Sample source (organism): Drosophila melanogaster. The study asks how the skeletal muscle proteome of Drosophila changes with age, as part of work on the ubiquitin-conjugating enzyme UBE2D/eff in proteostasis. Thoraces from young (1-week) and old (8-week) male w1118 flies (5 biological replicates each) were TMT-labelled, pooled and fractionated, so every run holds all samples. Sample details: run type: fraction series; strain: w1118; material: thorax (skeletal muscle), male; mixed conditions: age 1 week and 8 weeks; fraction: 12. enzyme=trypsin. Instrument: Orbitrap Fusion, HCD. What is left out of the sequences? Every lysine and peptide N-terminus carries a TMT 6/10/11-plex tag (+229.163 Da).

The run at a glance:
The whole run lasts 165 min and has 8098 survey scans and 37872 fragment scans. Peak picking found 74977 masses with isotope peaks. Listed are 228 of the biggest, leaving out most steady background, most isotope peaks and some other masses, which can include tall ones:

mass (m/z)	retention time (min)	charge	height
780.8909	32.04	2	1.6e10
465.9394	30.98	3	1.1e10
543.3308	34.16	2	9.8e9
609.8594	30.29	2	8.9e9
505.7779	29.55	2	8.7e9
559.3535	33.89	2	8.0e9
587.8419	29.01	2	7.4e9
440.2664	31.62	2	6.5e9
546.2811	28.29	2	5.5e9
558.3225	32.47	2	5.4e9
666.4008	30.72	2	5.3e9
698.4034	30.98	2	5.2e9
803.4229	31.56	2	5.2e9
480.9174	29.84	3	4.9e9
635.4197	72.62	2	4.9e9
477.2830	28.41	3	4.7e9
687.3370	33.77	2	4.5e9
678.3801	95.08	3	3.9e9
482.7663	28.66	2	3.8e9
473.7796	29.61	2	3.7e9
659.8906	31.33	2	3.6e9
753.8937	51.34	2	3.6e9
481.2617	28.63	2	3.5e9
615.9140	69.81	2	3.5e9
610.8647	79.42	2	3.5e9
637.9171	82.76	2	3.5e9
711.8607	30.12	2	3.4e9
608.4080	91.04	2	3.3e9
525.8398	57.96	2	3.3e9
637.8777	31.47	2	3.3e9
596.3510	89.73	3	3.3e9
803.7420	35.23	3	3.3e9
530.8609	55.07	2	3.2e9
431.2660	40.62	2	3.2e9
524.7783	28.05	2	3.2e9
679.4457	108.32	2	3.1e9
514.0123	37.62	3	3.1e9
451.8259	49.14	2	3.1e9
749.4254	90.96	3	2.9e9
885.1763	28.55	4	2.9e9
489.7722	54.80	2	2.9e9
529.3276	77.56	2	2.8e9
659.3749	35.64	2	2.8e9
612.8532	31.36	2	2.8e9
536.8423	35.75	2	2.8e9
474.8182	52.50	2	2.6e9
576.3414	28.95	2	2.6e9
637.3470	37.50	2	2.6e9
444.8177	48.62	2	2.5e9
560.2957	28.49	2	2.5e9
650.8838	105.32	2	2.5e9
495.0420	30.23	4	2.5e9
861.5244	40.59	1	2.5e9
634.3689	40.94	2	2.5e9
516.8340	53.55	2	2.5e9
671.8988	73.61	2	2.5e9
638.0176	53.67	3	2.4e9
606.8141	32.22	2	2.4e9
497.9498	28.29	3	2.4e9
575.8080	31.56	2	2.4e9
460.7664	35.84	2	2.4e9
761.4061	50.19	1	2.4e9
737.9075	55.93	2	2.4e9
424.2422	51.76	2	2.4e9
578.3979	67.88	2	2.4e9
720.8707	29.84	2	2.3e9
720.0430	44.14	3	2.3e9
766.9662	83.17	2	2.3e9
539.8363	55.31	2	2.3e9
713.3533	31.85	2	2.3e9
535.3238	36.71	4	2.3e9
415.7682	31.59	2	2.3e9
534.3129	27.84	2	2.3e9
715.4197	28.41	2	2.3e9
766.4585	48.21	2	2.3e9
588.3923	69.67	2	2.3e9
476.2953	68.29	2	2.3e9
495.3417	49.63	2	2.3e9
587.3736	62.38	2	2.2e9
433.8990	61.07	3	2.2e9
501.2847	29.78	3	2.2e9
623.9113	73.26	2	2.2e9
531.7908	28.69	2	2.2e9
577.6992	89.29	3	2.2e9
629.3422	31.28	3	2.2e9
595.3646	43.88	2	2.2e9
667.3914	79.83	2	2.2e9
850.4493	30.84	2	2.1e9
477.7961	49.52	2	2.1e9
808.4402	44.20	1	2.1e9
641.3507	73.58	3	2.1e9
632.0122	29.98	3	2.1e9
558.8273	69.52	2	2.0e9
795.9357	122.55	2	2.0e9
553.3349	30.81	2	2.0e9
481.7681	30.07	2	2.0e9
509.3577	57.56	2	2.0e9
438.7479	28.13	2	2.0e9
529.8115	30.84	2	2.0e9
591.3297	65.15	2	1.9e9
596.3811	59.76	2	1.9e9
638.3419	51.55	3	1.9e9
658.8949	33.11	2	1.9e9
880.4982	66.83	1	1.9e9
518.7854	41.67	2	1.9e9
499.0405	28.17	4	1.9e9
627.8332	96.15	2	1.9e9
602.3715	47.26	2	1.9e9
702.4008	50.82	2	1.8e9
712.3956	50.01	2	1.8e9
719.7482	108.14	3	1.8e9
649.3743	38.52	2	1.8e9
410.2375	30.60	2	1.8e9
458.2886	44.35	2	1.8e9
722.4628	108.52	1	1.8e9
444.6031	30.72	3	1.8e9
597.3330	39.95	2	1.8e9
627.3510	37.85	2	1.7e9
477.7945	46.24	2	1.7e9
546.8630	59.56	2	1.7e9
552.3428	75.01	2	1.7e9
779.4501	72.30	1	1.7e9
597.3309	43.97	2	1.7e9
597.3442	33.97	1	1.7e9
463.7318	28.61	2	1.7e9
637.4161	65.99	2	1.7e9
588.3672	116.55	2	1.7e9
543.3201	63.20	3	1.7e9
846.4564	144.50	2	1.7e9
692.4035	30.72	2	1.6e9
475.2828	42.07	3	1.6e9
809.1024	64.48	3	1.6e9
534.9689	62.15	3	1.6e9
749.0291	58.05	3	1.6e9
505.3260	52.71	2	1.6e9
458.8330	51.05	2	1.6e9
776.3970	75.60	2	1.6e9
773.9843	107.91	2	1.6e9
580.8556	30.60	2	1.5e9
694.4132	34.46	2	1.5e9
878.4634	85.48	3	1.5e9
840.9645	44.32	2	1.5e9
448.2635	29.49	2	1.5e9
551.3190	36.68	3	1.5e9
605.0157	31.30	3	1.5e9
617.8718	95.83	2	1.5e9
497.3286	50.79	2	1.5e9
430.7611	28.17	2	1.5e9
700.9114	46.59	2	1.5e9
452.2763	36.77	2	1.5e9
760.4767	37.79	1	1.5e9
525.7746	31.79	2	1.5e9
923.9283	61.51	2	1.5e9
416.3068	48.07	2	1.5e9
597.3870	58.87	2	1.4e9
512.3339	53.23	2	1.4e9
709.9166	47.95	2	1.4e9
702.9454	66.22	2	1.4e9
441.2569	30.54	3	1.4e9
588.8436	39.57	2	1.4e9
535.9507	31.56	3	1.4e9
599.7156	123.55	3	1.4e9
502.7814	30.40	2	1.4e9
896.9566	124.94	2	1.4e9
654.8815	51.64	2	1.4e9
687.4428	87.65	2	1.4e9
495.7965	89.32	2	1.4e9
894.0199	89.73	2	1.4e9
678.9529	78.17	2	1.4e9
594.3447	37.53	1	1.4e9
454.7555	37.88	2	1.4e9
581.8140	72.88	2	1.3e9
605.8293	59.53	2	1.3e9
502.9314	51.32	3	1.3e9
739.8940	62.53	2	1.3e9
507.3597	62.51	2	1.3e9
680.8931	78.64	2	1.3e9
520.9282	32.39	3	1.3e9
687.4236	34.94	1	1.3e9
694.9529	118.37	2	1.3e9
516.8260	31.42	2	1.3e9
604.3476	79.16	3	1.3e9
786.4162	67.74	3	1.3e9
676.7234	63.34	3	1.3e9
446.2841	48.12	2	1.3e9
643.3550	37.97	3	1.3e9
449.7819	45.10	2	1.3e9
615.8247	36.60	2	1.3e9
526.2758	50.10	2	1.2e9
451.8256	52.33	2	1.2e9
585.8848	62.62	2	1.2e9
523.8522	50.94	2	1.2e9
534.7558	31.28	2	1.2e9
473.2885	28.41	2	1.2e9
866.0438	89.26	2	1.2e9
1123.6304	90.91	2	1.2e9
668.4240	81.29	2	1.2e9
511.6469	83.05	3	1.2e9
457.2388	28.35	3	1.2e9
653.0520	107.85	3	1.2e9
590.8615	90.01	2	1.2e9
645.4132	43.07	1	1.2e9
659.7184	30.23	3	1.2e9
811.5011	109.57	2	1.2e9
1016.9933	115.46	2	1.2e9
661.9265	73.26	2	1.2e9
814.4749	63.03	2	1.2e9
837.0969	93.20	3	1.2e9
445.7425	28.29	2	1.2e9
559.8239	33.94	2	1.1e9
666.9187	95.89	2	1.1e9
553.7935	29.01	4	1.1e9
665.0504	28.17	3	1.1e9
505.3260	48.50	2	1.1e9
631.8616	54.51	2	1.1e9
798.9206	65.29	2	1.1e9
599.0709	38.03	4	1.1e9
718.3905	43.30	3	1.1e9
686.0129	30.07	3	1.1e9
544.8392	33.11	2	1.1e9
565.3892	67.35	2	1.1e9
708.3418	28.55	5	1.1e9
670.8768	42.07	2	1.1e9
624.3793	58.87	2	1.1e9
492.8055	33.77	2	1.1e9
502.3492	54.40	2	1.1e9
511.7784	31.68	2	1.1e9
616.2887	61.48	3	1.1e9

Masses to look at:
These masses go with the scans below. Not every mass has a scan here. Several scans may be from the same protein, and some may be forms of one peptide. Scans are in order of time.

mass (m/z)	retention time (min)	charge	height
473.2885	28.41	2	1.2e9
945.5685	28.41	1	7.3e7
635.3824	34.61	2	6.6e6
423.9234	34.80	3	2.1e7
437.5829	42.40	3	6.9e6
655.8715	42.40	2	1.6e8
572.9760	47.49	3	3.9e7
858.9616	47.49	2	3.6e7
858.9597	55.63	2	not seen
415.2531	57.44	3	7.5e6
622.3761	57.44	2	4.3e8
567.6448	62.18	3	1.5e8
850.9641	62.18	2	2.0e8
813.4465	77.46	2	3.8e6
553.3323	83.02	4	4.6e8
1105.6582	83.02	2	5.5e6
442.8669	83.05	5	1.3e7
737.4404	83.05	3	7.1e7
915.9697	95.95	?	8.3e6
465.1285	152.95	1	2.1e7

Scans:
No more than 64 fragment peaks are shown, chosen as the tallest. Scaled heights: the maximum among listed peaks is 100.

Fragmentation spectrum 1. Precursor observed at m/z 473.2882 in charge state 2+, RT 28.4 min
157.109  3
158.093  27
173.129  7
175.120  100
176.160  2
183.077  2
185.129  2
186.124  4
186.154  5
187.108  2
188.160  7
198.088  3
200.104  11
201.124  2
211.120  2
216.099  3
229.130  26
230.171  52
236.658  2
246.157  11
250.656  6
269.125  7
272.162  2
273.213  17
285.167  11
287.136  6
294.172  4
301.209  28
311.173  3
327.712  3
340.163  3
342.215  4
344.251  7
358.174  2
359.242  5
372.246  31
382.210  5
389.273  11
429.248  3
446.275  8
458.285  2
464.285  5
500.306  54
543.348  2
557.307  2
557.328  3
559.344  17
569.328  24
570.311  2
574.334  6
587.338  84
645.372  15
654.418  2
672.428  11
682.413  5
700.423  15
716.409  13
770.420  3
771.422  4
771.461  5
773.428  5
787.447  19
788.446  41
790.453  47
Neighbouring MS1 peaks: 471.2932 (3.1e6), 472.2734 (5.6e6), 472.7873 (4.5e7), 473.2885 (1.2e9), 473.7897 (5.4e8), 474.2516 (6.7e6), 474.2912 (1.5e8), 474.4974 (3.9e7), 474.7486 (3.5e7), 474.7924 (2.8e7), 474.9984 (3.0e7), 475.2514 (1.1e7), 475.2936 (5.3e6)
Candidates:
- AAQSIAR - high, 99%
From: Prohibitin (Phb2, A8DYI6)
Fragment assignments:
| m/z | ion |
|---|---|
| 157.109 | y1-H2O |
| 158.093 | y1-NH3 |
| 173.129 | int. SI-CO |
| 175.120 | y1 |
| 185.129 | int. IA |
| 198.088 | int. QS-H2O |
| 200.104 | int. AQ |
| 201.124 | int. SI |
| 216.099 | int. QS |
| 229.130 | y2-NH3 |
| 230.171 | intact tag |
| 246.157 | y2 |
| 269.125 | int. AQS-H2O |
| 272.162 | int. SIA |
| 273.213 | a1 |
| 287.136 | int. AQS |
| 301.209 | b1 |
| 342.215 | y3-NH3 |
| 344.251 | a2 |
| 359.242 | y3 |
| 372.246 | b2 |
| 429.248 | y4-NH3 |
| 446.275 | y4 |
| 464.285 | parent-H2O 2+ |
| 500.306 | b3 |
| 557.307 | y5-NH3 |
| 559.344 | a4 |
| 569.328 | b4-H2O |
| 570.311 | b4-NH3 |
| 574.334 | y5 |
| 587.338 | b4 |
| 645.372 | y6 |
| 672.428 | a5 |
| 682.413 | b5-H2O |
| 700.423 | b5 |
| 771.461 | b6 |

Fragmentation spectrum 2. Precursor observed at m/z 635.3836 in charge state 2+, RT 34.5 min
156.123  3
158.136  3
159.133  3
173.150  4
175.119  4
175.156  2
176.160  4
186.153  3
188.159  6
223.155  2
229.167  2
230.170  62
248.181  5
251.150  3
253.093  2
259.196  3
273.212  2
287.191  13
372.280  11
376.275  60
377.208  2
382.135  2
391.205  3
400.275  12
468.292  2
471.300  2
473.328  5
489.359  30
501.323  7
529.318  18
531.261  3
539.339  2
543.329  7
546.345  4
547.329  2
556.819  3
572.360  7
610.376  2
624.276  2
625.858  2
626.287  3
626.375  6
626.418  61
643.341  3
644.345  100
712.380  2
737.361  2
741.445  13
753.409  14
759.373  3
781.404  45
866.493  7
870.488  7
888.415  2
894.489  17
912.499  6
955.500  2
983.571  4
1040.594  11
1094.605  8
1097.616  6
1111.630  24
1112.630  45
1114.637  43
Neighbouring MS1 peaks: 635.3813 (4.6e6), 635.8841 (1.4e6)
Candidates:
- GLEDHIK - high, 99%
From: MIP14966p (CG14762-RA, D0Z756)
Fragment assignments:
| m/z | ion |
|---|---|
| 223.155 | int. HI-CO |
| 230.170 | intact tag |
| 251.150 | int. HI |
| 253.093 | int. DH |
| 259.196 | a1 |
| 287.191 | b1 |
| 372.280 | a2 |
| 376.275 | y1 |
| 382.135 | int. EDH |
| 391.205 | b5 2+ |
| 400.275 | b2 |
| 489.359 | y2 |
| 501.323 | a3 |
| 529.318 | b3 |
| 626.375 | parent-H2O 2+ |
| 626.418 | y3 |
| 644.345 | b4 |
| 741.445 | y4 |
| 753.409 | a5 |
| 781.404 | b5 |
| 866.493 | a6 |
| 870.488 | y5 |
| 894.489 | b6 |
| 983.571 | y6 |

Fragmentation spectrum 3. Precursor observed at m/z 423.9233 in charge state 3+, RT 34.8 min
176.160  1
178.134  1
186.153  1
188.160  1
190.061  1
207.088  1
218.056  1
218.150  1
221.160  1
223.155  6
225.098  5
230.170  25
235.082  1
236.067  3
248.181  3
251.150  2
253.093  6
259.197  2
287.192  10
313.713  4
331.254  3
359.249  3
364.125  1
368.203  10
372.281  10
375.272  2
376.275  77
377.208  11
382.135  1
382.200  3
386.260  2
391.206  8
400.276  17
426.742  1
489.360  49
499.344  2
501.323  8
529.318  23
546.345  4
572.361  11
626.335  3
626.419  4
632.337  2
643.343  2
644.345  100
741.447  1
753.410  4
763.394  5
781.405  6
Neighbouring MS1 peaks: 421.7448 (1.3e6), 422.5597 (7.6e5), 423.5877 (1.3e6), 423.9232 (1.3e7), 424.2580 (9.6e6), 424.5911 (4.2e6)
Same neutral mass as scan 2, at another charge and at about the same time. The peaks in common include scan 2's b3, b4, b5, b5 2+, y1, y2, y3 and y4.
Candidates:
- GLEDHIK - high, 99%
From: MIP14966p (CG14762-RA, D0Z756)
Fragment assignments:
| m/z | ion |
|---|---|
| 223.155 | int. HI-CO |
| 225.098 | int. DH-CO |
| 230.170 | intact tag |
| 251.150 | int. HI |
| 253.093 | int. DH |
| 259.197 | a1 |
| 287.192 | b1 |
| 313.713 | y3 2+ |
| 359.249 | y1-NH3 |
| 364.125 | int. EDH-H2O |
| 372.281 | a2 |
| 376.275 | y1 |
| 382.135 | int. EDH |
| 382.200 | b5-H2O 2+ |
| 391.206 | b5 2+ |
| 400.276 | b2 |
| 426.742 | y5-H2O 2+ |
| 489.360 | y2 |
| 501.323 | a3 |
| 529.318 | b3 |
| 626.335 | b4-H2O |
| 626.419 | y3 |
| 644.345 | b4 |
| 741.447 | y4 |
| 753.410 | a5 |
| 763.394 | b5-H2O |
| 781.405 | b5 |

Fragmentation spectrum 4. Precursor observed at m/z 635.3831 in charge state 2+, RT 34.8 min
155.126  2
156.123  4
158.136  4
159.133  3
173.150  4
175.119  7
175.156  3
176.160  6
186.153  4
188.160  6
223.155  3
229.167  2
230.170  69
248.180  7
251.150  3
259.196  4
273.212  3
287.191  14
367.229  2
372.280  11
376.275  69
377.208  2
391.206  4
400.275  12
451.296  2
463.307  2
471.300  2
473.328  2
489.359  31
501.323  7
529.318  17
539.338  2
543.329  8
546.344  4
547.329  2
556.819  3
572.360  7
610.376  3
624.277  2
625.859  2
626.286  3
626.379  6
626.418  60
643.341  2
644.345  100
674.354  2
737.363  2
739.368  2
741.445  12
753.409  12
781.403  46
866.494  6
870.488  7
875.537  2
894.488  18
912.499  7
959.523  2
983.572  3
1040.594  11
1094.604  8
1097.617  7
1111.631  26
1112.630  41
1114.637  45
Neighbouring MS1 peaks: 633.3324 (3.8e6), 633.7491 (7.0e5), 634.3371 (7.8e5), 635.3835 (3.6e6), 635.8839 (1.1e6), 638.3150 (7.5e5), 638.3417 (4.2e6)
Same precursor as scan 2 and at about the same time. Shared peaks include that scan's b5 2+, b6, y1, y2, y3, y4, y5 and y6.
Candidates:
- GLEDHIK - high, 99%
From: MIP14966p (CG14762-RA, D0Z756)
Fragment assignments:
| m/z | ion |
|---|---|
| 223.155 | int. HI-CO |
| 230.170 | intact tag |
| 251.150 | int. HI |
| 259.196 | a1 |
| 287.191 | b1 |
| 372.280 | a2 |
| 376.275 | y1 |
| 391.206 | b5 2+ |
| 400.275 | b2 |
| 489.359 | y2 |
| 501.323 | a3 |
| 529.318 | b3 |
| 626.379 | parent-H2O 2+ |
| 626.418 | y3 |
| 644.345 | b4 |
| 741.445 | y4 |
| 753.409 | a5 |
| 781.403 | b5 |
| 866.494 | a6 |
| 870.488 | y5 |
| 894.488 | b6 |
| 983.572 | y6 |

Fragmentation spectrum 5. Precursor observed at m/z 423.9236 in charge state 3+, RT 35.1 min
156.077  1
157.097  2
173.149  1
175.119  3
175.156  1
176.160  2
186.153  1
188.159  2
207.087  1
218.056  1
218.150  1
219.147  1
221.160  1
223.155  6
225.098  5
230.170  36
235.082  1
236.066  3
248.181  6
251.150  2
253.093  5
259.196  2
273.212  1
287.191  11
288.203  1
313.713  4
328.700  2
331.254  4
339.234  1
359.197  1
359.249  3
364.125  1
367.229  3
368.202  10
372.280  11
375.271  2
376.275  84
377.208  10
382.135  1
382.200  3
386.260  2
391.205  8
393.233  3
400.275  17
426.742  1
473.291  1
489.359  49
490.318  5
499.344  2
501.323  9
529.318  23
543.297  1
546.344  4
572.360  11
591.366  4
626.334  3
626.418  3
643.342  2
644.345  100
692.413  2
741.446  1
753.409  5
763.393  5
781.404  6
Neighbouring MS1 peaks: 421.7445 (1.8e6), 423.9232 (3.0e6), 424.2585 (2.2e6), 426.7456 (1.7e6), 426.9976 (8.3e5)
Same precursor as scan 3 and at about the same time. Recurring here: scan 3's b4, b5, b5 2+, y1, y2, y3, y3 2+ and y4.
Candidates:
- GLEDHIK - high, 99%
From: MIP14966p (CG14762-RA, D0Z756)
Fragment assignments:
| m/z | ion |
|---|---|
| 223.155 | int. HI-CO |
| 225.098 | int. DH-CO |
| 230.170 | intact tag |
| 251.150 | int. HI |
| 253.093 | int. DH |
| 259.196 | a1 |
| 287.191 | b1 |
| 313.713 | y3 2+ |
| 359.249 | y1-NH3 |
| 364.125 | int. EDH-H2O |
| 372.280 | a2 |
| 376.275 | y1 |
| 382.135 | int. EDH |
| 382.200 | b5-H2O 2+ |
| 391.205 | b5 2+ |
| 400.275 | b2 |
| 426.742 | y5-H2O 2+ |
| 489.359 | y2 |
| 501.323 | a3 |
| 529.318 | b3 |
| 626.334 | b4-H2O |
| 626.418 | y3 |
| 644.345 | b4 |
| 741.446 | y4 |
| 753.409 | a5 |
| 763.393 | b5-H2O |
| 781.404 | b5 |

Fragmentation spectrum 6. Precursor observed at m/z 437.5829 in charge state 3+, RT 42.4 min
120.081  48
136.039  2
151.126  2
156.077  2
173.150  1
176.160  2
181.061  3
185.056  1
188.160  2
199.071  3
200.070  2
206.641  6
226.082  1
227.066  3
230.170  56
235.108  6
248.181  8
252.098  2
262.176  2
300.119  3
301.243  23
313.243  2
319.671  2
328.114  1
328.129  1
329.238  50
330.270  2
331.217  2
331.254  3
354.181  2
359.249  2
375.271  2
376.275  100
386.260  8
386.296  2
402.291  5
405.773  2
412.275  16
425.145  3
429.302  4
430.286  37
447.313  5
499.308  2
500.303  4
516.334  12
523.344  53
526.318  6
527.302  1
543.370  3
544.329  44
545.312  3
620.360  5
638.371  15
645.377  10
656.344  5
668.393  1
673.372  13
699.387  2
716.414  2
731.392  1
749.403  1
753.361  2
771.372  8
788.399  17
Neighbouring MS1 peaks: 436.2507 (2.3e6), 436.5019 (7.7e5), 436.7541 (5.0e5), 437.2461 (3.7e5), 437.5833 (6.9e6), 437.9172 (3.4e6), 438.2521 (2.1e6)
Candidates:
- VTNEDFK - high, 99%
From: 26S proteasome regulatory subunit 4 (Rpt2, P48601)
Fragment assignments:
| m/z | ion |
|---|---|
| 120.081 | imm(F) |
| 230.170 | intact tag |
| 262.176 | y2 2+ |
| 301.243 | a1 |
| 329.238 | b1 |
| 359.249 | y1-NH3 |
| 376.275 | y1 |
| 402.291 | a2 |
| 412.275 | b2-H2O |
| 430.286 | b2 |
| 516.334 | a3 |
| 523.344 | y2 |
| 526.318 | b3-H2O |
| 527.302 | b3-NH3 |
| 544.329 | b3 |
| 620.360 | y3-H2O |
| 638.371 | y3 |
| 645.377 | a4 |
| 656.344 | b4-NH3 |
| 673.372 | b4 |
| 749.403 | y4-H2O |
| 771.372 | b5-NH3 |
| 788.399 | b5 |

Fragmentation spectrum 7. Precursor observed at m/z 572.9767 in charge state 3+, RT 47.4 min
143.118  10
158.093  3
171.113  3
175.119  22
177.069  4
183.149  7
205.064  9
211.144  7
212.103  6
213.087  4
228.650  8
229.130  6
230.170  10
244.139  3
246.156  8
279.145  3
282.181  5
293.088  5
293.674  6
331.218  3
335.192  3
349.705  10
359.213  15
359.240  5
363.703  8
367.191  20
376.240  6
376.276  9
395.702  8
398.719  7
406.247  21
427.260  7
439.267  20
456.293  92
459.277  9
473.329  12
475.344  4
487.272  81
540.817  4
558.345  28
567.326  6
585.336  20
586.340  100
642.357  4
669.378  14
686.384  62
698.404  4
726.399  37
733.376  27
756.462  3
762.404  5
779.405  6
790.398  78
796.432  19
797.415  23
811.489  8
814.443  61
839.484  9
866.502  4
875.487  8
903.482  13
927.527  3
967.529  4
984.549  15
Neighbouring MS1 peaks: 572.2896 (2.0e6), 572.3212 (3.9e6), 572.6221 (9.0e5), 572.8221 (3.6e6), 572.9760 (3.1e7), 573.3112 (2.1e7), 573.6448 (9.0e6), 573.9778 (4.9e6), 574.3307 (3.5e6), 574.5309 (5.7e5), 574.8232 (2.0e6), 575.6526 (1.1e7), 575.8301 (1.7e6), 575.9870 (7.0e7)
Candidates:
- EQVM[+15.9949]GLQTEPLAR - high, 99%
From: Probable pseudouridine-5'-phosphatase (Gs1l, Q94529)
Fragment assignments:
| m/z | ion |
|---|---|
| 143.118 | int. GL-CO |
| 158.093 | y1-NH3 |
| 171.113 | int. GL |
| 175.119 | y1 |
| 177.069 | int. M[+15.9949]G-CO |
| 183.149 | int. PL-CO |
| 205.064 | int. M[+15.9949]G |
| 211.144 | int. PL |
| 228.650 | y4 2+ |
| 229.130 | y2-NH3 |
| 230.170 | intact tag |
| 246.156 | y2 |
| 282.181 | int. PLA |
| 331.218 | a1 |
| 359.213 | b1 |
| 359.240 | y3 |
| 398.719 | y7-H2O 2+ |
| 439.267 | y4-NH3 |
| 456.293 | y4 |
| 459.277 | a2 |
| 487.272 | b2 |
| 558.345 | a3 |
| 567.326 | y5-H2O |
| 585.336 | y5 |
| 586.340 | b3 |
| 669.378 | b4-CH4SO |
| 686.384 | y6 |
| 726.399 | b5-CH4SO |
| 733.376 | b4 |
| 762.404 | a5 |
| 790.398 | b5 |
| 796.432 | y7-H2O |
| 797.415 | y7-NH3 |
| 814.443 | y7 |
| 839.484 | b6-CH4SO |
| 875.487 | a6 |
| 903.482 | b6 |
| 927.527 | y8 |
| 967.529 | y9-NH3 |
| 984.549 | y9 |

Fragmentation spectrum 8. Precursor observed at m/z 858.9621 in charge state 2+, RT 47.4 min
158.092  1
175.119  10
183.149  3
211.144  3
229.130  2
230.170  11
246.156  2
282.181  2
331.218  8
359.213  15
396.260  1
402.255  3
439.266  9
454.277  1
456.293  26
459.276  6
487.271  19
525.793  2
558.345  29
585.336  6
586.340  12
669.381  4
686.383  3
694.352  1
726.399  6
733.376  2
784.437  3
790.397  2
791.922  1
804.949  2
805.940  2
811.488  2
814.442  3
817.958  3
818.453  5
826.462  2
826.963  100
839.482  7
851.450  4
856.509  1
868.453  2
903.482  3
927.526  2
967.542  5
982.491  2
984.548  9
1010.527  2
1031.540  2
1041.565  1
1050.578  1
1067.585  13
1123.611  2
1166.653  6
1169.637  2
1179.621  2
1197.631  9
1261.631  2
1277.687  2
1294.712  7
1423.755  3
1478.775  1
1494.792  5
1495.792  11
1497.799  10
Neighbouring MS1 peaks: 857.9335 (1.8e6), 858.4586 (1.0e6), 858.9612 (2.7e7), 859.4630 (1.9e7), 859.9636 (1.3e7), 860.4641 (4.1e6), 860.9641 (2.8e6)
Same neutral mass as scan 7, in a different charge state and at about the same time. Recurring here: that scan's y1, y2, y4, y5, y6, y7, y8 and y9.
Candidates:
- EQVM[+15.9949]GLQTEPLAR - high, 99%
From: Probable pseudouridine-5'-phosphatase (Gs1l, Q94529)
Fragment assignments:
| m/z | ion |
|---|---|
| 158.092 | y1-NH3 |
| 175.119 | y1 |
| 183.149 | int. PL-CO |
| 211.144 | int. PL |
| 229.130 | y2-NH3 |
| 230.170 | intact tag |
| 246.156 | y2 |
| 282.181 | int. PLA |
| 331.218 | a1 |
| 359.213 | b1 |
| 439.266 | y4-NH3 |
| 456.293 | y4 |
| 459.276 | a2 |
| 487.271 | b2 |
| 558.345 | a3 |
| 585.336 | y5 |
| 586.340 | b3 |
| 669.381 | b4-CH4SO |
| 686.383 | y6 |
| 726.399 | b5-CH4SO |
| 733.376 | b4 |
| 790.397 | b5 |
| 814.442 | y7 |
| 826.963 | parent-CH4SO 2+ |
| 839.482 | b6-CH4SO |
| 903.482 | b6 |
| 927.526 | y8 |
| 967.542 | b7-CH4SO |
| 984.548 | y9 |
| 1031.540 | b7 |
| 1067.585 | y10-CH4SO |
| 1166.653 | y11-CH4SO |
| 1197.631 | b9-CH4SO |
| 1261.631 | b9 |
| 1294.712 | y12-CH4SO |

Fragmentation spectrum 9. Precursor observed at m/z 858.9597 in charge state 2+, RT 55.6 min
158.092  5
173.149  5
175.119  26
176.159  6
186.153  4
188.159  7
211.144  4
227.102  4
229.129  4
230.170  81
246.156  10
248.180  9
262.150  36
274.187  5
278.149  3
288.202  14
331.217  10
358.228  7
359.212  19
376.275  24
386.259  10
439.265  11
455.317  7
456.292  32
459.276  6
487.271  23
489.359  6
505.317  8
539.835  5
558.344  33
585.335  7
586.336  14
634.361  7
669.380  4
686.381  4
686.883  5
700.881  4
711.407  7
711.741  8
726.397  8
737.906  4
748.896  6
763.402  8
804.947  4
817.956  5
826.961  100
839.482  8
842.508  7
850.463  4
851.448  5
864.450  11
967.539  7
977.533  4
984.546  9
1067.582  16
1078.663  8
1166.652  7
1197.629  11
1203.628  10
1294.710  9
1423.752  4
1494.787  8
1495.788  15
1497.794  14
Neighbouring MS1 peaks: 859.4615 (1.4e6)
Same neutral mass as scan 7, at another charge, but 8 min later. The peaks in common include scan 7's b2, b3, y1, y2, y4, y5, y6 and y9.
Candidates:
- EQVM[+15.9949]GLQTEPLAR - high, 99%
From: Probable pseudouridine-5'-phosphatase (Gs1l, Q94529)
Fragment assignments:
| m/z | ion |
|---|---|
| 158.092 | y1-NH3 |
| 175.119 | y1 |
| 229.129 | y2-NH3 |
| 230.170 | intact tag |
| 246.156 | y2 |
| 331.217 | a1 |
| 359.212 | b1 |
| 439.265 | y4-NH3 |
| 456.292 | y4 |
| 459.276 | a2 |
| 487.271 | b2 |
| 558.344 | a3 |
| 585.335 | y5 |
| 586.336 | b3 |
| 669.380 | b4-CH4SO |
| 686.381 | y6 |
| 726.397 | b5-CH4SO |
| 826.961 | parent-CH4SO 2+ |
| 839.482 | b6-CH4SO |
| 967.539 | b7-CH4SO |
| 984.546 | y9 |
| 1067.582 | y10-CH4SO |
| 1166.652 | y11-CH4SO |
| 1197.629 | b9-CH4SO |
| 1294.710 | y12-CH4SO |

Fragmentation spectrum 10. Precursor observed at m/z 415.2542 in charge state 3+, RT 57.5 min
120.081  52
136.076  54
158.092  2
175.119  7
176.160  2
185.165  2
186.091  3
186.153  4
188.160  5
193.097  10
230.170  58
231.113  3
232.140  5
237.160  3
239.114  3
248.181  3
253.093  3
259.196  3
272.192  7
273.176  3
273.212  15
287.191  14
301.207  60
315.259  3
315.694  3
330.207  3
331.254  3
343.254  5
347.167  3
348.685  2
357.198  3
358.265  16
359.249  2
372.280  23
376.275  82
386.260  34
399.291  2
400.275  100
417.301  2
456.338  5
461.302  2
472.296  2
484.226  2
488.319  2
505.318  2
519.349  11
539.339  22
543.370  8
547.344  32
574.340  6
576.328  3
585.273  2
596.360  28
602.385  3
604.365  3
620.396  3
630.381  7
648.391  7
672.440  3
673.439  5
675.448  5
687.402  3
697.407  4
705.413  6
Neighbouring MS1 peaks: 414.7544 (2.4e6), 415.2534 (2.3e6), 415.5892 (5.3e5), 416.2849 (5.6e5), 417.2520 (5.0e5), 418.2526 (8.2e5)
Candidates:
- AVFTGYK - high, 99%
From: Large ribosomal subunit protein eL33 (RpL35A, Q9VNB9)
Fragment assignments:
| m/z | ion |
|---|---|
| 120.081 | imm(F) |
| 136.076 | imm(Y) |
| 230.170 | intact tag |
| 273.212 | a1 |
| 301.207 | b1 |
| 358.265 | y1-H2O |
| 359.249 | y1-NH3 |
| 372.280 | a2 |
| 376.275 | y1 |
| 400.275 | b2 |
| 519.349 | a3 |
| 539.339 | y2 |
| 547.344 | b3 |
| 596.360 | y3 |
| 620.396 | a4 |
| 630.381 | b4-H2O |
| 648.391 | b4 |
| 687.402 | b5-H2O |
| 697.407 | y4 |
| 705.413 | b5 |

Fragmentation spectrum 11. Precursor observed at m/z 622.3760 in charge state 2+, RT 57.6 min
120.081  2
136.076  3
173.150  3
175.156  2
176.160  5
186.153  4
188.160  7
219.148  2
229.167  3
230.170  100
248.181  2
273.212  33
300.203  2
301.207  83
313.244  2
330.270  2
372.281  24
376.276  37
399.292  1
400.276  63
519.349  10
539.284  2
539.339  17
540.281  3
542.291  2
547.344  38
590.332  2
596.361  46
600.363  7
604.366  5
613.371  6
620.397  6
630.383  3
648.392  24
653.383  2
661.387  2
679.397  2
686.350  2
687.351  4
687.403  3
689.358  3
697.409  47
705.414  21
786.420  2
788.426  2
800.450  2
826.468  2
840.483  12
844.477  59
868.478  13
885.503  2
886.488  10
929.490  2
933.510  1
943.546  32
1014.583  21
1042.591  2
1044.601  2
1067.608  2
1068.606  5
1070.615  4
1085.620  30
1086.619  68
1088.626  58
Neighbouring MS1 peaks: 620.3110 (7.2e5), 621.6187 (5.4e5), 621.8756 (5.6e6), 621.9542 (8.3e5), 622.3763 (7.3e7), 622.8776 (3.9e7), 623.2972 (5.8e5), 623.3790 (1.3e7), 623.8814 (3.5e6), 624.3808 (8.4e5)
The same neutral mass as scan 10, at another charge and at about the same time. Recurring here: scan 10's b2, b3, b4, b5, y1, y2, y3 and y4.
Candidates:
- AVFTGYK - high, 99%
From: Large ribosomal subunit protein eL33 (RpL35A, Q9VNB9)
Fragment assignments:
| m/z | ion |
|---|---|
| 120.081 | imm(F) |
| 136.076 | imm(Y) |
| 230.170 | intact tag |
| 273.212 | a1 |
| 301.207 | b1 |
| 372.281 | a2 |
| 376.276 | y1 |
| 400.276 | b2 |
| 519.349 | a3 |
| 539.339 | y2 |
| 547.344 | b3 |
| 596.361 | y3 |
| 613.371 | parent-H2O 2+ |
| 620.397 | a4 |
| 630.383 | b4-H2O |
| 648.392 | b4 |
| 679.397 | y4-H2O |
| 687.403 | b5-H2O |
| 697.409 | y4 |
| 705.414 | b5 |
| 826.468 | y5-H2O |
| 840.483 | a6 |
| 844.477 | y5 |
| 868.478 | b6 |
| 943.546 | y6 |

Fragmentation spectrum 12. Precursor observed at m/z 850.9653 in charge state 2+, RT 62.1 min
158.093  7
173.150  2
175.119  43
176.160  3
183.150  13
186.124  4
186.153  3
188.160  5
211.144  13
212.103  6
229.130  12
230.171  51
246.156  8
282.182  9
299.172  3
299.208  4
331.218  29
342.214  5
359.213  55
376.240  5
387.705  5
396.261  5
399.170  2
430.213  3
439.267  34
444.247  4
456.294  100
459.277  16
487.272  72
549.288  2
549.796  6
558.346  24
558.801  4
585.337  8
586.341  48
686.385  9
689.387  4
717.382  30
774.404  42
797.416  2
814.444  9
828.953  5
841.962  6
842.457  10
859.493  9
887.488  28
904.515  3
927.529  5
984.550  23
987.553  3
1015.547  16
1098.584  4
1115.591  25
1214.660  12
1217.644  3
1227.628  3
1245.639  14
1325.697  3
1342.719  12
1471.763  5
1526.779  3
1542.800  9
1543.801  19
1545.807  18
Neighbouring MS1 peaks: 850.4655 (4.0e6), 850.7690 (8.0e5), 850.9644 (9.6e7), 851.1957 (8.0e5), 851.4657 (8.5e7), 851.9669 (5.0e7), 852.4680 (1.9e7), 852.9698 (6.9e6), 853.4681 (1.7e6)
Relative to scan 9, the neutral mass is about 15.99 Da lighter. Recurring here: scan 9's b2, b3, y1, y2, y4, y5, y6 and y9.
Candidates:
- EQVMGLQTEPLAR - high, 99%
From: Probable pseudouridine-5'-phosphatase (Gs1l, Q94529)
Fragment assignments:
| m/z | ion |
|---|---|
| 158.093 | y1-NH3 |
| 175.119 | y1 |
| 183.150 | int. PL-CO |
| 211.144 | int. PL |
| 229.130 | y2-NH3 |
| 230.171 | intact tag |
| 246.156 | y2 |
| 282.182 | int. PLA |
| 299.172 | int. GLQ |
| 331.218 | a1 |
| 342.214 | y3-NH3 |
| 359.213 | b1 |
| 430.213 | int. MGLQ |
| 439.267 | y4-NH3 |
| 456.294 | y4 |
| 459.277 | a2 |
| 487.272 | b2 |
| 549.288 | y10-H2O 2+ |
| 558.346 | a3 |
| 585.337 | y5 |
| 586.341 | b3 |
| 686.385 | y6 |
| 689.387 | a4 |
| 717.382 | b4 |
| 774.404 | b5 |
| 797.416 | y7-NH3 |
| 814.444 | y7 |
| 841.962 | parent-H2O 2+ |
| 842.457 | parent-NH3 2+ |
| 859.493 | a6 |
| 887.488 | b6 |
| 927.529 | y8 |
| 984.550 | y9 |
| 987.553 | a7 |
| 1015.547 | b7 |
| 1098.584 | b8-H2O |
| 1115.591 | y10 |
| 1214.660 | y11 |
| 1217.644 | a9 |
| 1227.628 | b9-H2O |
| 1245.639 | b9 |
| 1325.697 | y12-NH3 |
| 1342.719 | y12 |

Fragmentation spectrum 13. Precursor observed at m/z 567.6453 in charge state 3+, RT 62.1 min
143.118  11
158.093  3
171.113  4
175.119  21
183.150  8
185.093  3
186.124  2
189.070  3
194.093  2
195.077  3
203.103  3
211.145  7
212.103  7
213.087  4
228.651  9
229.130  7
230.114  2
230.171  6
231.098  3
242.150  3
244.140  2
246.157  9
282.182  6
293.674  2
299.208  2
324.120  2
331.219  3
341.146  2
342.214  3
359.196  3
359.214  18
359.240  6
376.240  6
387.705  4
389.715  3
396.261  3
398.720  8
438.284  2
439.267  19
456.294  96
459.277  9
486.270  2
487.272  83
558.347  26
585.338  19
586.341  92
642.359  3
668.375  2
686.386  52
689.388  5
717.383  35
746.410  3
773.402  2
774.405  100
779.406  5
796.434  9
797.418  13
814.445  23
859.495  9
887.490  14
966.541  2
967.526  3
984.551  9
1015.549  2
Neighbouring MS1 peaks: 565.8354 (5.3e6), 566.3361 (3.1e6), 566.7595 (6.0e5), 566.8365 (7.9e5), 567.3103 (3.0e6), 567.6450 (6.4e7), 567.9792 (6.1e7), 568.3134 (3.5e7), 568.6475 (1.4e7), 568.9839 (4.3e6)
The same neutral mass as scan 12, at another charge and at about the same time. Shared peaks include scan 12's b7, y1, y2, y4, y5, y6, y7 and y9.
Candidates:
- EQVMGLQTEPLAR - high, 99%
From: Probable pseudouridine-5'-phosphatase (Gs1l, Q94529)
Fragment assignments:
| m/z | ion |
|---|---|
| 143.118 | int. GL-CO |
| 158.093 | y1-NH3 |
| 171.113 | int. GL |
| 175.119 | y1 |
| 183.150 | int. PL-CO |
| 189.070 | int. MG |
| 203.103 | int. TE-CO |
| 211.145 | int. PL |
| 212.103 | int. QT-H2O |
| 213.087 | int. TE-H2O |
| 228.651 | y4 2+ |
| 229.130 | y2-NH3 |
| 230.114 | int. QT |
| 230.171 | intact tag |
| 231.098 | int. TE |
| 242.150 | int. LQ |
| 246.157 | y2 |
| 282.182 | int. PLA |
| 331.219 | a1 |
| 342.214 | y3-NH3 |
| 359.214 | b1 |
| 359.240 | y3 |
| 398.720 | y7-H2O 2+ |
| 438.284 | y4-H2O |
| 439.267 | y4-NH3 |
| 456.294 | y4 |
| 459.277 | a2 |
| 487.272 | b2 |
| 558.347 | a3 |
| 585.338 | y5 |
| 586.341 | b3 |
| 668.375 | y6-H2O |
| 686.386 | y6 |
| 689.388 | a4 |
| 717.383 | b4 |
| 746.410 | a5 |
| 774.405 | b5 |
| 796.434 | y7-H2O |
| 797.418 | y7-NH3 |
| 814.445 | y7 |
| 859.495 | a6 |
| 887.490 | b6 |
| 966.541 | y9-H2O |
| 967.526 | y9-NH3 |
| 984.551 | y9 |
| 1015.549 | b7 |

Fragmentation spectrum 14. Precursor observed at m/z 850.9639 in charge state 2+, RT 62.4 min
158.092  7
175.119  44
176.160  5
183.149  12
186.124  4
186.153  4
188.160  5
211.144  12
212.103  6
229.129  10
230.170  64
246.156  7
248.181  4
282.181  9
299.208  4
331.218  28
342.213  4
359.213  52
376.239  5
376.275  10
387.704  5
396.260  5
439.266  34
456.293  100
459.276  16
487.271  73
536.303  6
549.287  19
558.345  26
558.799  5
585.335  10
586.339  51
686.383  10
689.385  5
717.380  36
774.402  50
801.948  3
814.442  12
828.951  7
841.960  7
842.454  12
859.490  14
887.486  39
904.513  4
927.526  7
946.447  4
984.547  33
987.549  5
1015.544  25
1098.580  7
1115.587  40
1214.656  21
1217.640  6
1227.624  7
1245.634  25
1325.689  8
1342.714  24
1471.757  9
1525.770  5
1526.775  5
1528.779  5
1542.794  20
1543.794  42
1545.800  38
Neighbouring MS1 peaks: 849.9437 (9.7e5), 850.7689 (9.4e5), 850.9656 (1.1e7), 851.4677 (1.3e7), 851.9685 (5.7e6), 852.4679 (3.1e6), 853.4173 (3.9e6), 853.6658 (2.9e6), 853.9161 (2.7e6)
Same neutral mass as scan 13, at another charge and at about the same time. Recurring here: scan 13's b7, y1, y2, y4, y5, y6, y7 and y9.
Candidates:
- EQVMGLQTEPLAR - high, 99%
From: Probable pseudouridine-5'-phosphatase (Gs1l, Q94529)
Fragment assignments:
| m/z | ion |
|---|---|
| 158.092 | y1-NH3 |
| 175.119 | y1 |
| 183.149 | int. PL-CO |
| 211.144 | int. PL |
| 229.129 | y2-NH3 |
| 230.170 | intact tag |
| 246.156 | y2 |
| 282.181 | int. PLA |
| 331.218 | a1 |
| 342.213 | y3-NH3 |
| 359.213 | b1 |
| 439.266 | y4-NH3 |
| 456.293 | y4 |
| 459.276 | a2 |
| 487.271 | b2 |
| 549.287 | y10-H2O 2+ |
| 558.345 | a3 |
| 585.335 | y5 |
| 586.339 | b3 |
| 686.383 | y6 |
| 689.385 | a4 |
| 717.380 | b4 |
| 774.402 | b5 |
| 814.442 | y7 |
| 841.960 | parent-H2O 2+ |
| 842.454 | parent-NH3 2+ |
| 859.490 | a6 |
| 887.486 | b6 |
| 927.526 | y8 |
| 984.547 | y9 |
| 987.549 | a7 |
| 1015.544 | b7 |
| 1098.580 | b8-H2O |
| 1115.587 | y10 |
| 1214.656 | y11 |
| 1217.640 | a9 |
| 1227.624 | b9-H2O |
| 1245.634 | b9 |
| 1325.689 | y12-NH3 |

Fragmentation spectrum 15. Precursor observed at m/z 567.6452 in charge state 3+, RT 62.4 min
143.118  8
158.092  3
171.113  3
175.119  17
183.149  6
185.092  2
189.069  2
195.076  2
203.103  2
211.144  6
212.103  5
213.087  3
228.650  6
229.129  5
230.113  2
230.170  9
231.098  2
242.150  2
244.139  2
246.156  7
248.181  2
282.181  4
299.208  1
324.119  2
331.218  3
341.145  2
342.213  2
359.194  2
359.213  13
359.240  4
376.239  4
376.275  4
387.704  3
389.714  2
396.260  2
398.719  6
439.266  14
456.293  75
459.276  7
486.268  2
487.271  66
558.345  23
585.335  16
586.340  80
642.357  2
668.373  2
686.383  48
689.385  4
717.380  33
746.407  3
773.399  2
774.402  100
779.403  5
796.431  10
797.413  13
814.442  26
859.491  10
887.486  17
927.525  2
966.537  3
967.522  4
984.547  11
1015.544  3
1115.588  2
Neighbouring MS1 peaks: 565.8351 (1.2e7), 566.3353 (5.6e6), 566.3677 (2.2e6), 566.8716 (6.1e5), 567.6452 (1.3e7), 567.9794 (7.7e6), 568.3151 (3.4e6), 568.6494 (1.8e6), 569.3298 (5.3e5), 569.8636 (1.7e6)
Same precursor as scan 13 and at about the same time. Shared peaks include that scan's y2, y3, y4, y4 2+, y5, y6, y7 and y9.
Candidates:
- EQVMGLQTEPLAR - high, 99%
From: Probable pseudouridine-5'-phosphatase (Gs1l, Q94529)
Fragment assignments:
| m/z | ion |
|---|---|
| 143.118 | int. GL-CO |
| 158.092 | y1-NH3 |
| 171.113 | int. GL |
| 175.119 | y1 |
| 183.149 | int. PL-CO |
| 189.069 | int. MG |
| 203.103 | int. TE-CO |
| 211.144 | int. PL |
| 212.103 | int. QT-H2O |
| 213.087 | int. TE-H2O |
| 228.650 | y4 2+ |
| 229.129 | y2-NH3 |
| 230.113 | int. QT |
| 230.170 | intact tag |
| 231.098 | int. TE |
| 242.150 | int. LQ |
| 246.156 | y2 |
| 282.181 | int. PLA |
| 331.218 | a1 |
| 342.213 | y3-NH3 |
| 359.213 | b1 |
| 359.240 | y3 |
| 398.719 | y7-H2O 2+ |
| 439.266 | y4-NH3 |
| 456.293 | y4 |
| 459.276 | a2 |
| 487.271 | b2 |
| 558.345 | a3 |
| 585.335 | y5 |
| 586.340 | b3 |
| 668.373 | y6-H2O |
| 686.383 | y6 |
| 689.385 | a4 |
| 717.380 | b4 |
| 746.407 | a5 |
| 774.402 | b5 |
| 796.431 | y7-H2O |
| 797.413 | y7-NH3 |
| 814.442 | y7 |
| 859.491 | a6 |
| 887.486 | b6 |
| 927.525 | y8 |
| 966.537 | y9-H2O |
| 967.522 | y9-NH3 |
| 984.547 | y9 |
| 1015.544 | b7 |
| 1115.588 | y10 |

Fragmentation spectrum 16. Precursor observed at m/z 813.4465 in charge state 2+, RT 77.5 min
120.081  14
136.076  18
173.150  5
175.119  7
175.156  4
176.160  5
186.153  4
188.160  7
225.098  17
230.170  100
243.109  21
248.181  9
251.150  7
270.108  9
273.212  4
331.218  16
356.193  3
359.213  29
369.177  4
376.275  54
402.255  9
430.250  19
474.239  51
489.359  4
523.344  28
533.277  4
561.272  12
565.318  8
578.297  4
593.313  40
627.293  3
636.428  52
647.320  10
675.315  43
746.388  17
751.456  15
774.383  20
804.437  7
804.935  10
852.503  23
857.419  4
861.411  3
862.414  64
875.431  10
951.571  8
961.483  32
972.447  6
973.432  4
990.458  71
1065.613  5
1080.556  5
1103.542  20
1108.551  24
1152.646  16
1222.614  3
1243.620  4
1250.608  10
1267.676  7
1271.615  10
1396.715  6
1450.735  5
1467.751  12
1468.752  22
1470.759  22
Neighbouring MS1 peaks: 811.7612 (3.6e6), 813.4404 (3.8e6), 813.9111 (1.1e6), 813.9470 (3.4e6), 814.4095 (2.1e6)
Candidates:
- EDSNVTDLFK - high, 99%
From: RE28276p (CG30158, Q8MQJ0)
Fragment assignments:
| m/z | ion |
|---|---|
| 120.081 | imm(F) |
| 230.170 | intact tag |
| 331.218 | a1 |
| 359.213 | b1 |
| 376.275 | y1 |
| 474.239 | b2 |
| 523.344 | y2 |
| 533.277 | a3 |
| 561.272 | b3 |
| 636.428 | y3 |
| 647.320 | a4 |
| 675.315 | b4 |
| 746.388 | a5 |
| 751.456 | y4 |
| 774.383 | b5 |
| 804.437 | parent-H2O 2+ |
| 804.935 | parent-NH3 2+ |
| 852.503 | y5 |
| 857.419 | b6-H2O |
| 875.431 | b6 |
| 951.571 | y6 |
| 972.447 | b7-H2O |
| 973.432 | b7-NH3 |
| 990.458 | b7 |
| 1065.613 | y7 |
| 1103.542 | b8 |
| 1152.646 | y8 |
| 1222.614 | a9 |
| 1250.608 | b9 |
| 1267.676 | y9 |

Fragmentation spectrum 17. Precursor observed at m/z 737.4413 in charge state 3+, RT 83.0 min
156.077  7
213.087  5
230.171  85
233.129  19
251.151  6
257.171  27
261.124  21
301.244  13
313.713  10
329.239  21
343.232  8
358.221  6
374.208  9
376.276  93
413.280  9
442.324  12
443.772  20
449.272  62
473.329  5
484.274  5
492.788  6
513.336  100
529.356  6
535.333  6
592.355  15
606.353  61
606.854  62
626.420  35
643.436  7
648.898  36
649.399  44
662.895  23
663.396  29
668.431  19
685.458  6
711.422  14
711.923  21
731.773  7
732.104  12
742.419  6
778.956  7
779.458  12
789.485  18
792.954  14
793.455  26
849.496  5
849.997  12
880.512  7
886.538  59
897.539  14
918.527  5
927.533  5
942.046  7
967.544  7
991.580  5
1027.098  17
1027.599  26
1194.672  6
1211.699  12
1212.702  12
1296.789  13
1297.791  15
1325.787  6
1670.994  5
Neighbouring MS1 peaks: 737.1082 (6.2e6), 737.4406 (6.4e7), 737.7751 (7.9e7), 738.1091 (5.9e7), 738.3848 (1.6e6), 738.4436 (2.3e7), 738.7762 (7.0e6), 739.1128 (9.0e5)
Candidates:
- VLSRPDSLNLPYLHK - high, 99%
From: Prohibitin (Phb2, A8DYI6)
Fragment assignments:
| m/z | ion |
|---|---|
| 213.087 | int. PD |
| 230.171 | intact tag |
| 233.129 | int. PY-CO |
| 251.151 | int. LH |
| 257.171 | y2 2+ |
| 261.124 | int. PY |
| 301.244 | a1 |
| 313.713 | y3 2+ |
| 329.239 | b1 |
| 343.232 | b4 2+ |
| 374.208 | int. LPY |
| 376.276 | y1 |
| 442.324 | b2 |
| 443.772 | y5 2+ |
| 449.272 | b6 2+ |
| 484.274 | b7-NH3 2+ |
| 492.788 | b7 2+ |
| 513.336 | y2 |
| 529.356 | b3 |
| 606.353 | b9 2+ |
| 606.854 | b9 2+ isotope |
| 626.420 | y3 |
| 662.895 | b10 2+ |
| 663.396 | b10 2+ isotope |
| 668.431 | b4-NH3 |
| 685.458 | b4 |
| 711.422 | b11 2+ |
| 711.923 | b11 2+ isotope |
| 731.773 | parent-NH3 3+ |
| 732.104 | parent-NH3 3+ isotope |
| 789.485 | y4 |
| 792.954 | b12 2+ |
| 793.455 | b12 2+ isotope |
| 849.496 | b13 2+ |
| 880.512 | b6-NH3 |
| 886.538 | y5 |
| 897.539 | b6 |
| 967.544 | b7-NH3 |
| 1194.672 | b9-NH3 |
| 1211.699 | b9 |
| 1212.702 | b9 isotope |

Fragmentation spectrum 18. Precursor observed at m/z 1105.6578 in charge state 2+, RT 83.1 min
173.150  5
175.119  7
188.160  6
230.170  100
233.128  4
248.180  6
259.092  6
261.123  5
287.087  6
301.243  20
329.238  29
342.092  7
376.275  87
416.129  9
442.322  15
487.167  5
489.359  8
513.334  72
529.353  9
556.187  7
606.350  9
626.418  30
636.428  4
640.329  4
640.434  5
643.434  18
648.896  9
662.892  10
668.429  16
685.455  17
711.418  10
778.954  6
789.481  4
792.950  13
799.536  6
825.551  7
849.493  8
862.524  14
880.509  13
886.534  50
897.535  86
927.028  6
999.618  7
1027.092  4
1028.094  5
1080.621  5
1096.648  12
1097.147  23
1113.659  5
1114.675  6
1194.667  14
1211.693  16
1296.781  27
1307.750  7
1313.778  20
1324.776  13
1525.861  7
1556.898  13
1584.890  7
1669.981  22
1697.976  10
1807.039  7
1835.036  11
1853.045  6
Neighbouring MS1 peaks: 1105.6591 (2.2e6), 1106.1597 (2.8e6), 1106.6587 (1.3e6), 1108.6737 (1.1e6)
The same neutral mass as scan 17, in a different charge state and at about the same time. Shared peaks include that scan's b11 2+, b12 2+, b13 2+, y1, y2, y3, y4 and y5.
Candidates:
- VLSRPDSLNLPYLHK - high, 99%
From: Prohibitin (Phb2, A8DYI6)
Fragment assignments:
| m/z | ion |
|---|---|
| 230.170 | intact tag |
| 233.128 | int. PY-CO |
| 261.123 | int. PY |
| 301.243 | a1 |
| 329.238 | b1 |
| 376.275 | y1 |
| 442.322 | b2 |
| 513.334 | y2 |
| 529.353 | b3 |
| 606.350 | b9 2+ |
| 626.418 | y3 |
| 640.329 | int. PDSLNL |
| 662.892 | b10 2+ |
| 668.429 | b4-NH3 |
| 685.455 | b4 |
| 711.418 | b11 2+ |
| 789.481 | y4 |
| 792.950 | b12 2+ |
| 849.493 | b13 2+ |
| 880.509 | b6-NH3 |
| 886.534 | y5 |
| 897.535 | b6 |
| 999.618 | y6 |
| 1080.621 | b8-NH3 |
| 1096.648 | parent-H2O 2+ |
| 1097.147 | parent-NH3 2+ |
| 1113.659 | y7 |
| 1194.667 | b9-NH3 |
| 1211.693 | b9 |
| 1296.781 | a10 |
| 1307.750 | b10-NH3 |
| 1313.778 | y9 |
| 1324.776 | b10 |
| 1525.861 | y11 |
| 1556.898 | a12 |
| 1584.890 | b12 |
| 1669.981 | a13 |
| 1697.976 | b13 |
| 1807.039 | a14 |
| 1835.036 | b14 |

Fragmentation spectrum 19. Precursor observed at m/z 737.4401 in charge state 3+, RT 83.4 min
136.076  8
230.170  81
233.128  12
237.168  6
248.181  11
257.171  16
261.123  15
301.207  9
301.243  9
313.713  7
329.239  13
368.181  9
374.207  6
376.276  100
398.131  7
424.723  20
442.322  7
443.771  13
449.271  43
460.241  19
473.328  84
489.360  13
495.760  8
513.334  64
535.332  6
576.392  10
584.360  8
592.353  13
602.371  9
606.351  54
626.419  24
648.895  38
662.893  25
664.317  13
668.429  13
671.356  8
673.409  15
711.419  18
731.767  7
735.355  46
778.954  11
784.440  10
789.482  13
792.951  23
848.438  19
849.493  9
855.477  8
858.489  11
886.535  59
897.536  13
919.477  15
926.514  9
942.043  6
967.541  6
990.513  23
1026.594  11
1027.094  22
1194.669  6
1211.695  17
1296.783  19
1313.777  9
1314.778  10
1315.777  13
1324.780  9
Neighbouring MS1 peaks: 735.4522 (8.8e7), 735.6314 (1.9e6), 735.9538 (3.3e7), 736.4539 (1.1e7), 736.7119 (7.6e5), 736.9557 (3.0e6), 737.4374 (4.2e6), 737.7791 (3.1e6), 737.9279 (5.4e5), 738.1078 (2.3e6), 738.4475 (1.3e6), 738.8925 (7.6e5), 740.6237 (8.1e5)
The same neutral mass as scan 18, at another charge and at about the same time. Recurring here: that scan's b12 2+, b13 2+, y1, y2, y3, y4, y5 and y9.
Candidates:
- VLSRPDSLNLPYLHK - high, 99%
From: Prohibitin (Phb2, A8DYI6)
Fragment assignments:
| m/z | ion |
|---|---|
| 136.076 | imm(Y) |
| 230.170 | intact tag |
| 233.128 | int. PY-CO |
| 257.171 | y2 2+ |
| 261.123 | int. PY |
| 301.243 | a1 |
| 313.713 | y3 2+ |
| 329.239 | b1 |
| 374.207 | int. LPY |
| 376.276 | y1 |
| 442.322 | b2 |
| 443.771 | y5 2+ |
| 449.271 | b6 2+ |
| 513.334 | y2 |
| 606.351 | b9 2+ |
| 626.419 | y3 |
| 662.893 | b10 2+ |
| 668.429 | b4-NH3 |
| 711.419 | b11 2+ |
| 731.767 | parent-NH3 3+ |
| 784.440 | b12-NH3 2+ |
| 789.482 | y4 |
| 792.951 | b12 2+ |
| 849.493 | b13 2+ |
| 886.535 | y5 |
| 897.536 | b6 |
| 967.541 | b7-NH3 |
| 1194.669 | b9-NH3 |
| 1211.695 | b9 |
| 1296.783 | a10 |
| 1313.777 | y9 |
| 1314.778 | y9 isotope |
| 1315.777 | y9 2nd isotope |
| 1324.780 | b10 |

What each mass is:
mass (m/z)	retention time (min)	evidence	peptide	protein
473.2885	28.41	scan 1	AAQSIAR	Phb2
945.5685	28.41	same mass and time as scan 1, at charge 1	AAQSIAR	Phb2
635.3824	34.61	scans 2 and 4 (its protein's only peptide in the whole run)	GLEDHIK	MIP14966p (D0Z756) (rests on one peptide)
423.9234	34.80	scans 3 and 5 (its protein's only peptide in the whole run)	GLEDHIK	MIP14966p (D0Z756) (rests on one peptide)
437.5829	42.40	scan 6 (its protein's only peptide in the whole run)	VTNEDFK	Rpt2 (rests on one peptide)
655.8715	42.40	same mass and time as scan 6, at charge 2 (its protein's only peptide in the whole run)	VTNEDFK	Rpt2 (rests on one peptide)
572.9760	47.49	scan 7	EQVM[+15.9949]GLQTEPLAR	Gs1l
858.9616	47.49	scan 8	EQVM[+15.9949]GLQTEPLAR	Gs1l
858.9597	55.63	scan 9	EQVM[+15.9949]GLQTEPLAR	Gs1l
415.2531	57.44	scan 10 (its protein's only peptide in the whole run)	AVFTGYK	RpL35A (rests on one peptide)
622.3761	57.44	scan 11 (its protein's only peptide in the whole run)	AVFTGYK	RpL35A (rests on one peptide)
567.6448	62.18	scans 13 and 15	EQVMGLQTEPLAR	Gs1l
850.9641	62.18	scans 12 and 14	EQVMGLQTEPLAR	Gs1l
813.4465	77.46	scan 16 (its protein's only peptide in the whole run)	EDSNVTDLFK	RE28276p (Q8MQJ0) (rests on one peptide)
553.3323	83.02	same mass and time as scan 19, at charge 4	VLSRPDSLNLPYLHK	Phb2
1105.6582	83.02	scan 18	VLSRPDSLNLPYLHK	Phb2
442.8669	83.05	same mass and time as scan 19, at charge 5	VLSRPDSLNLPYLHK	Phb2
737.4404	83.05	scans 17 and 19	VLSRPDSLNLPYLHK	Phb2
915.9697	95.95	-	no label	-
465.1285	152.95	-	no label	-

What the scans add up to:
- Scans 1, 17, 18 and 19: 2 peptides of Prohibitin (Phb2, A8DYI6). These scans cover residues 109-123 and 257-263 of its 338 residues.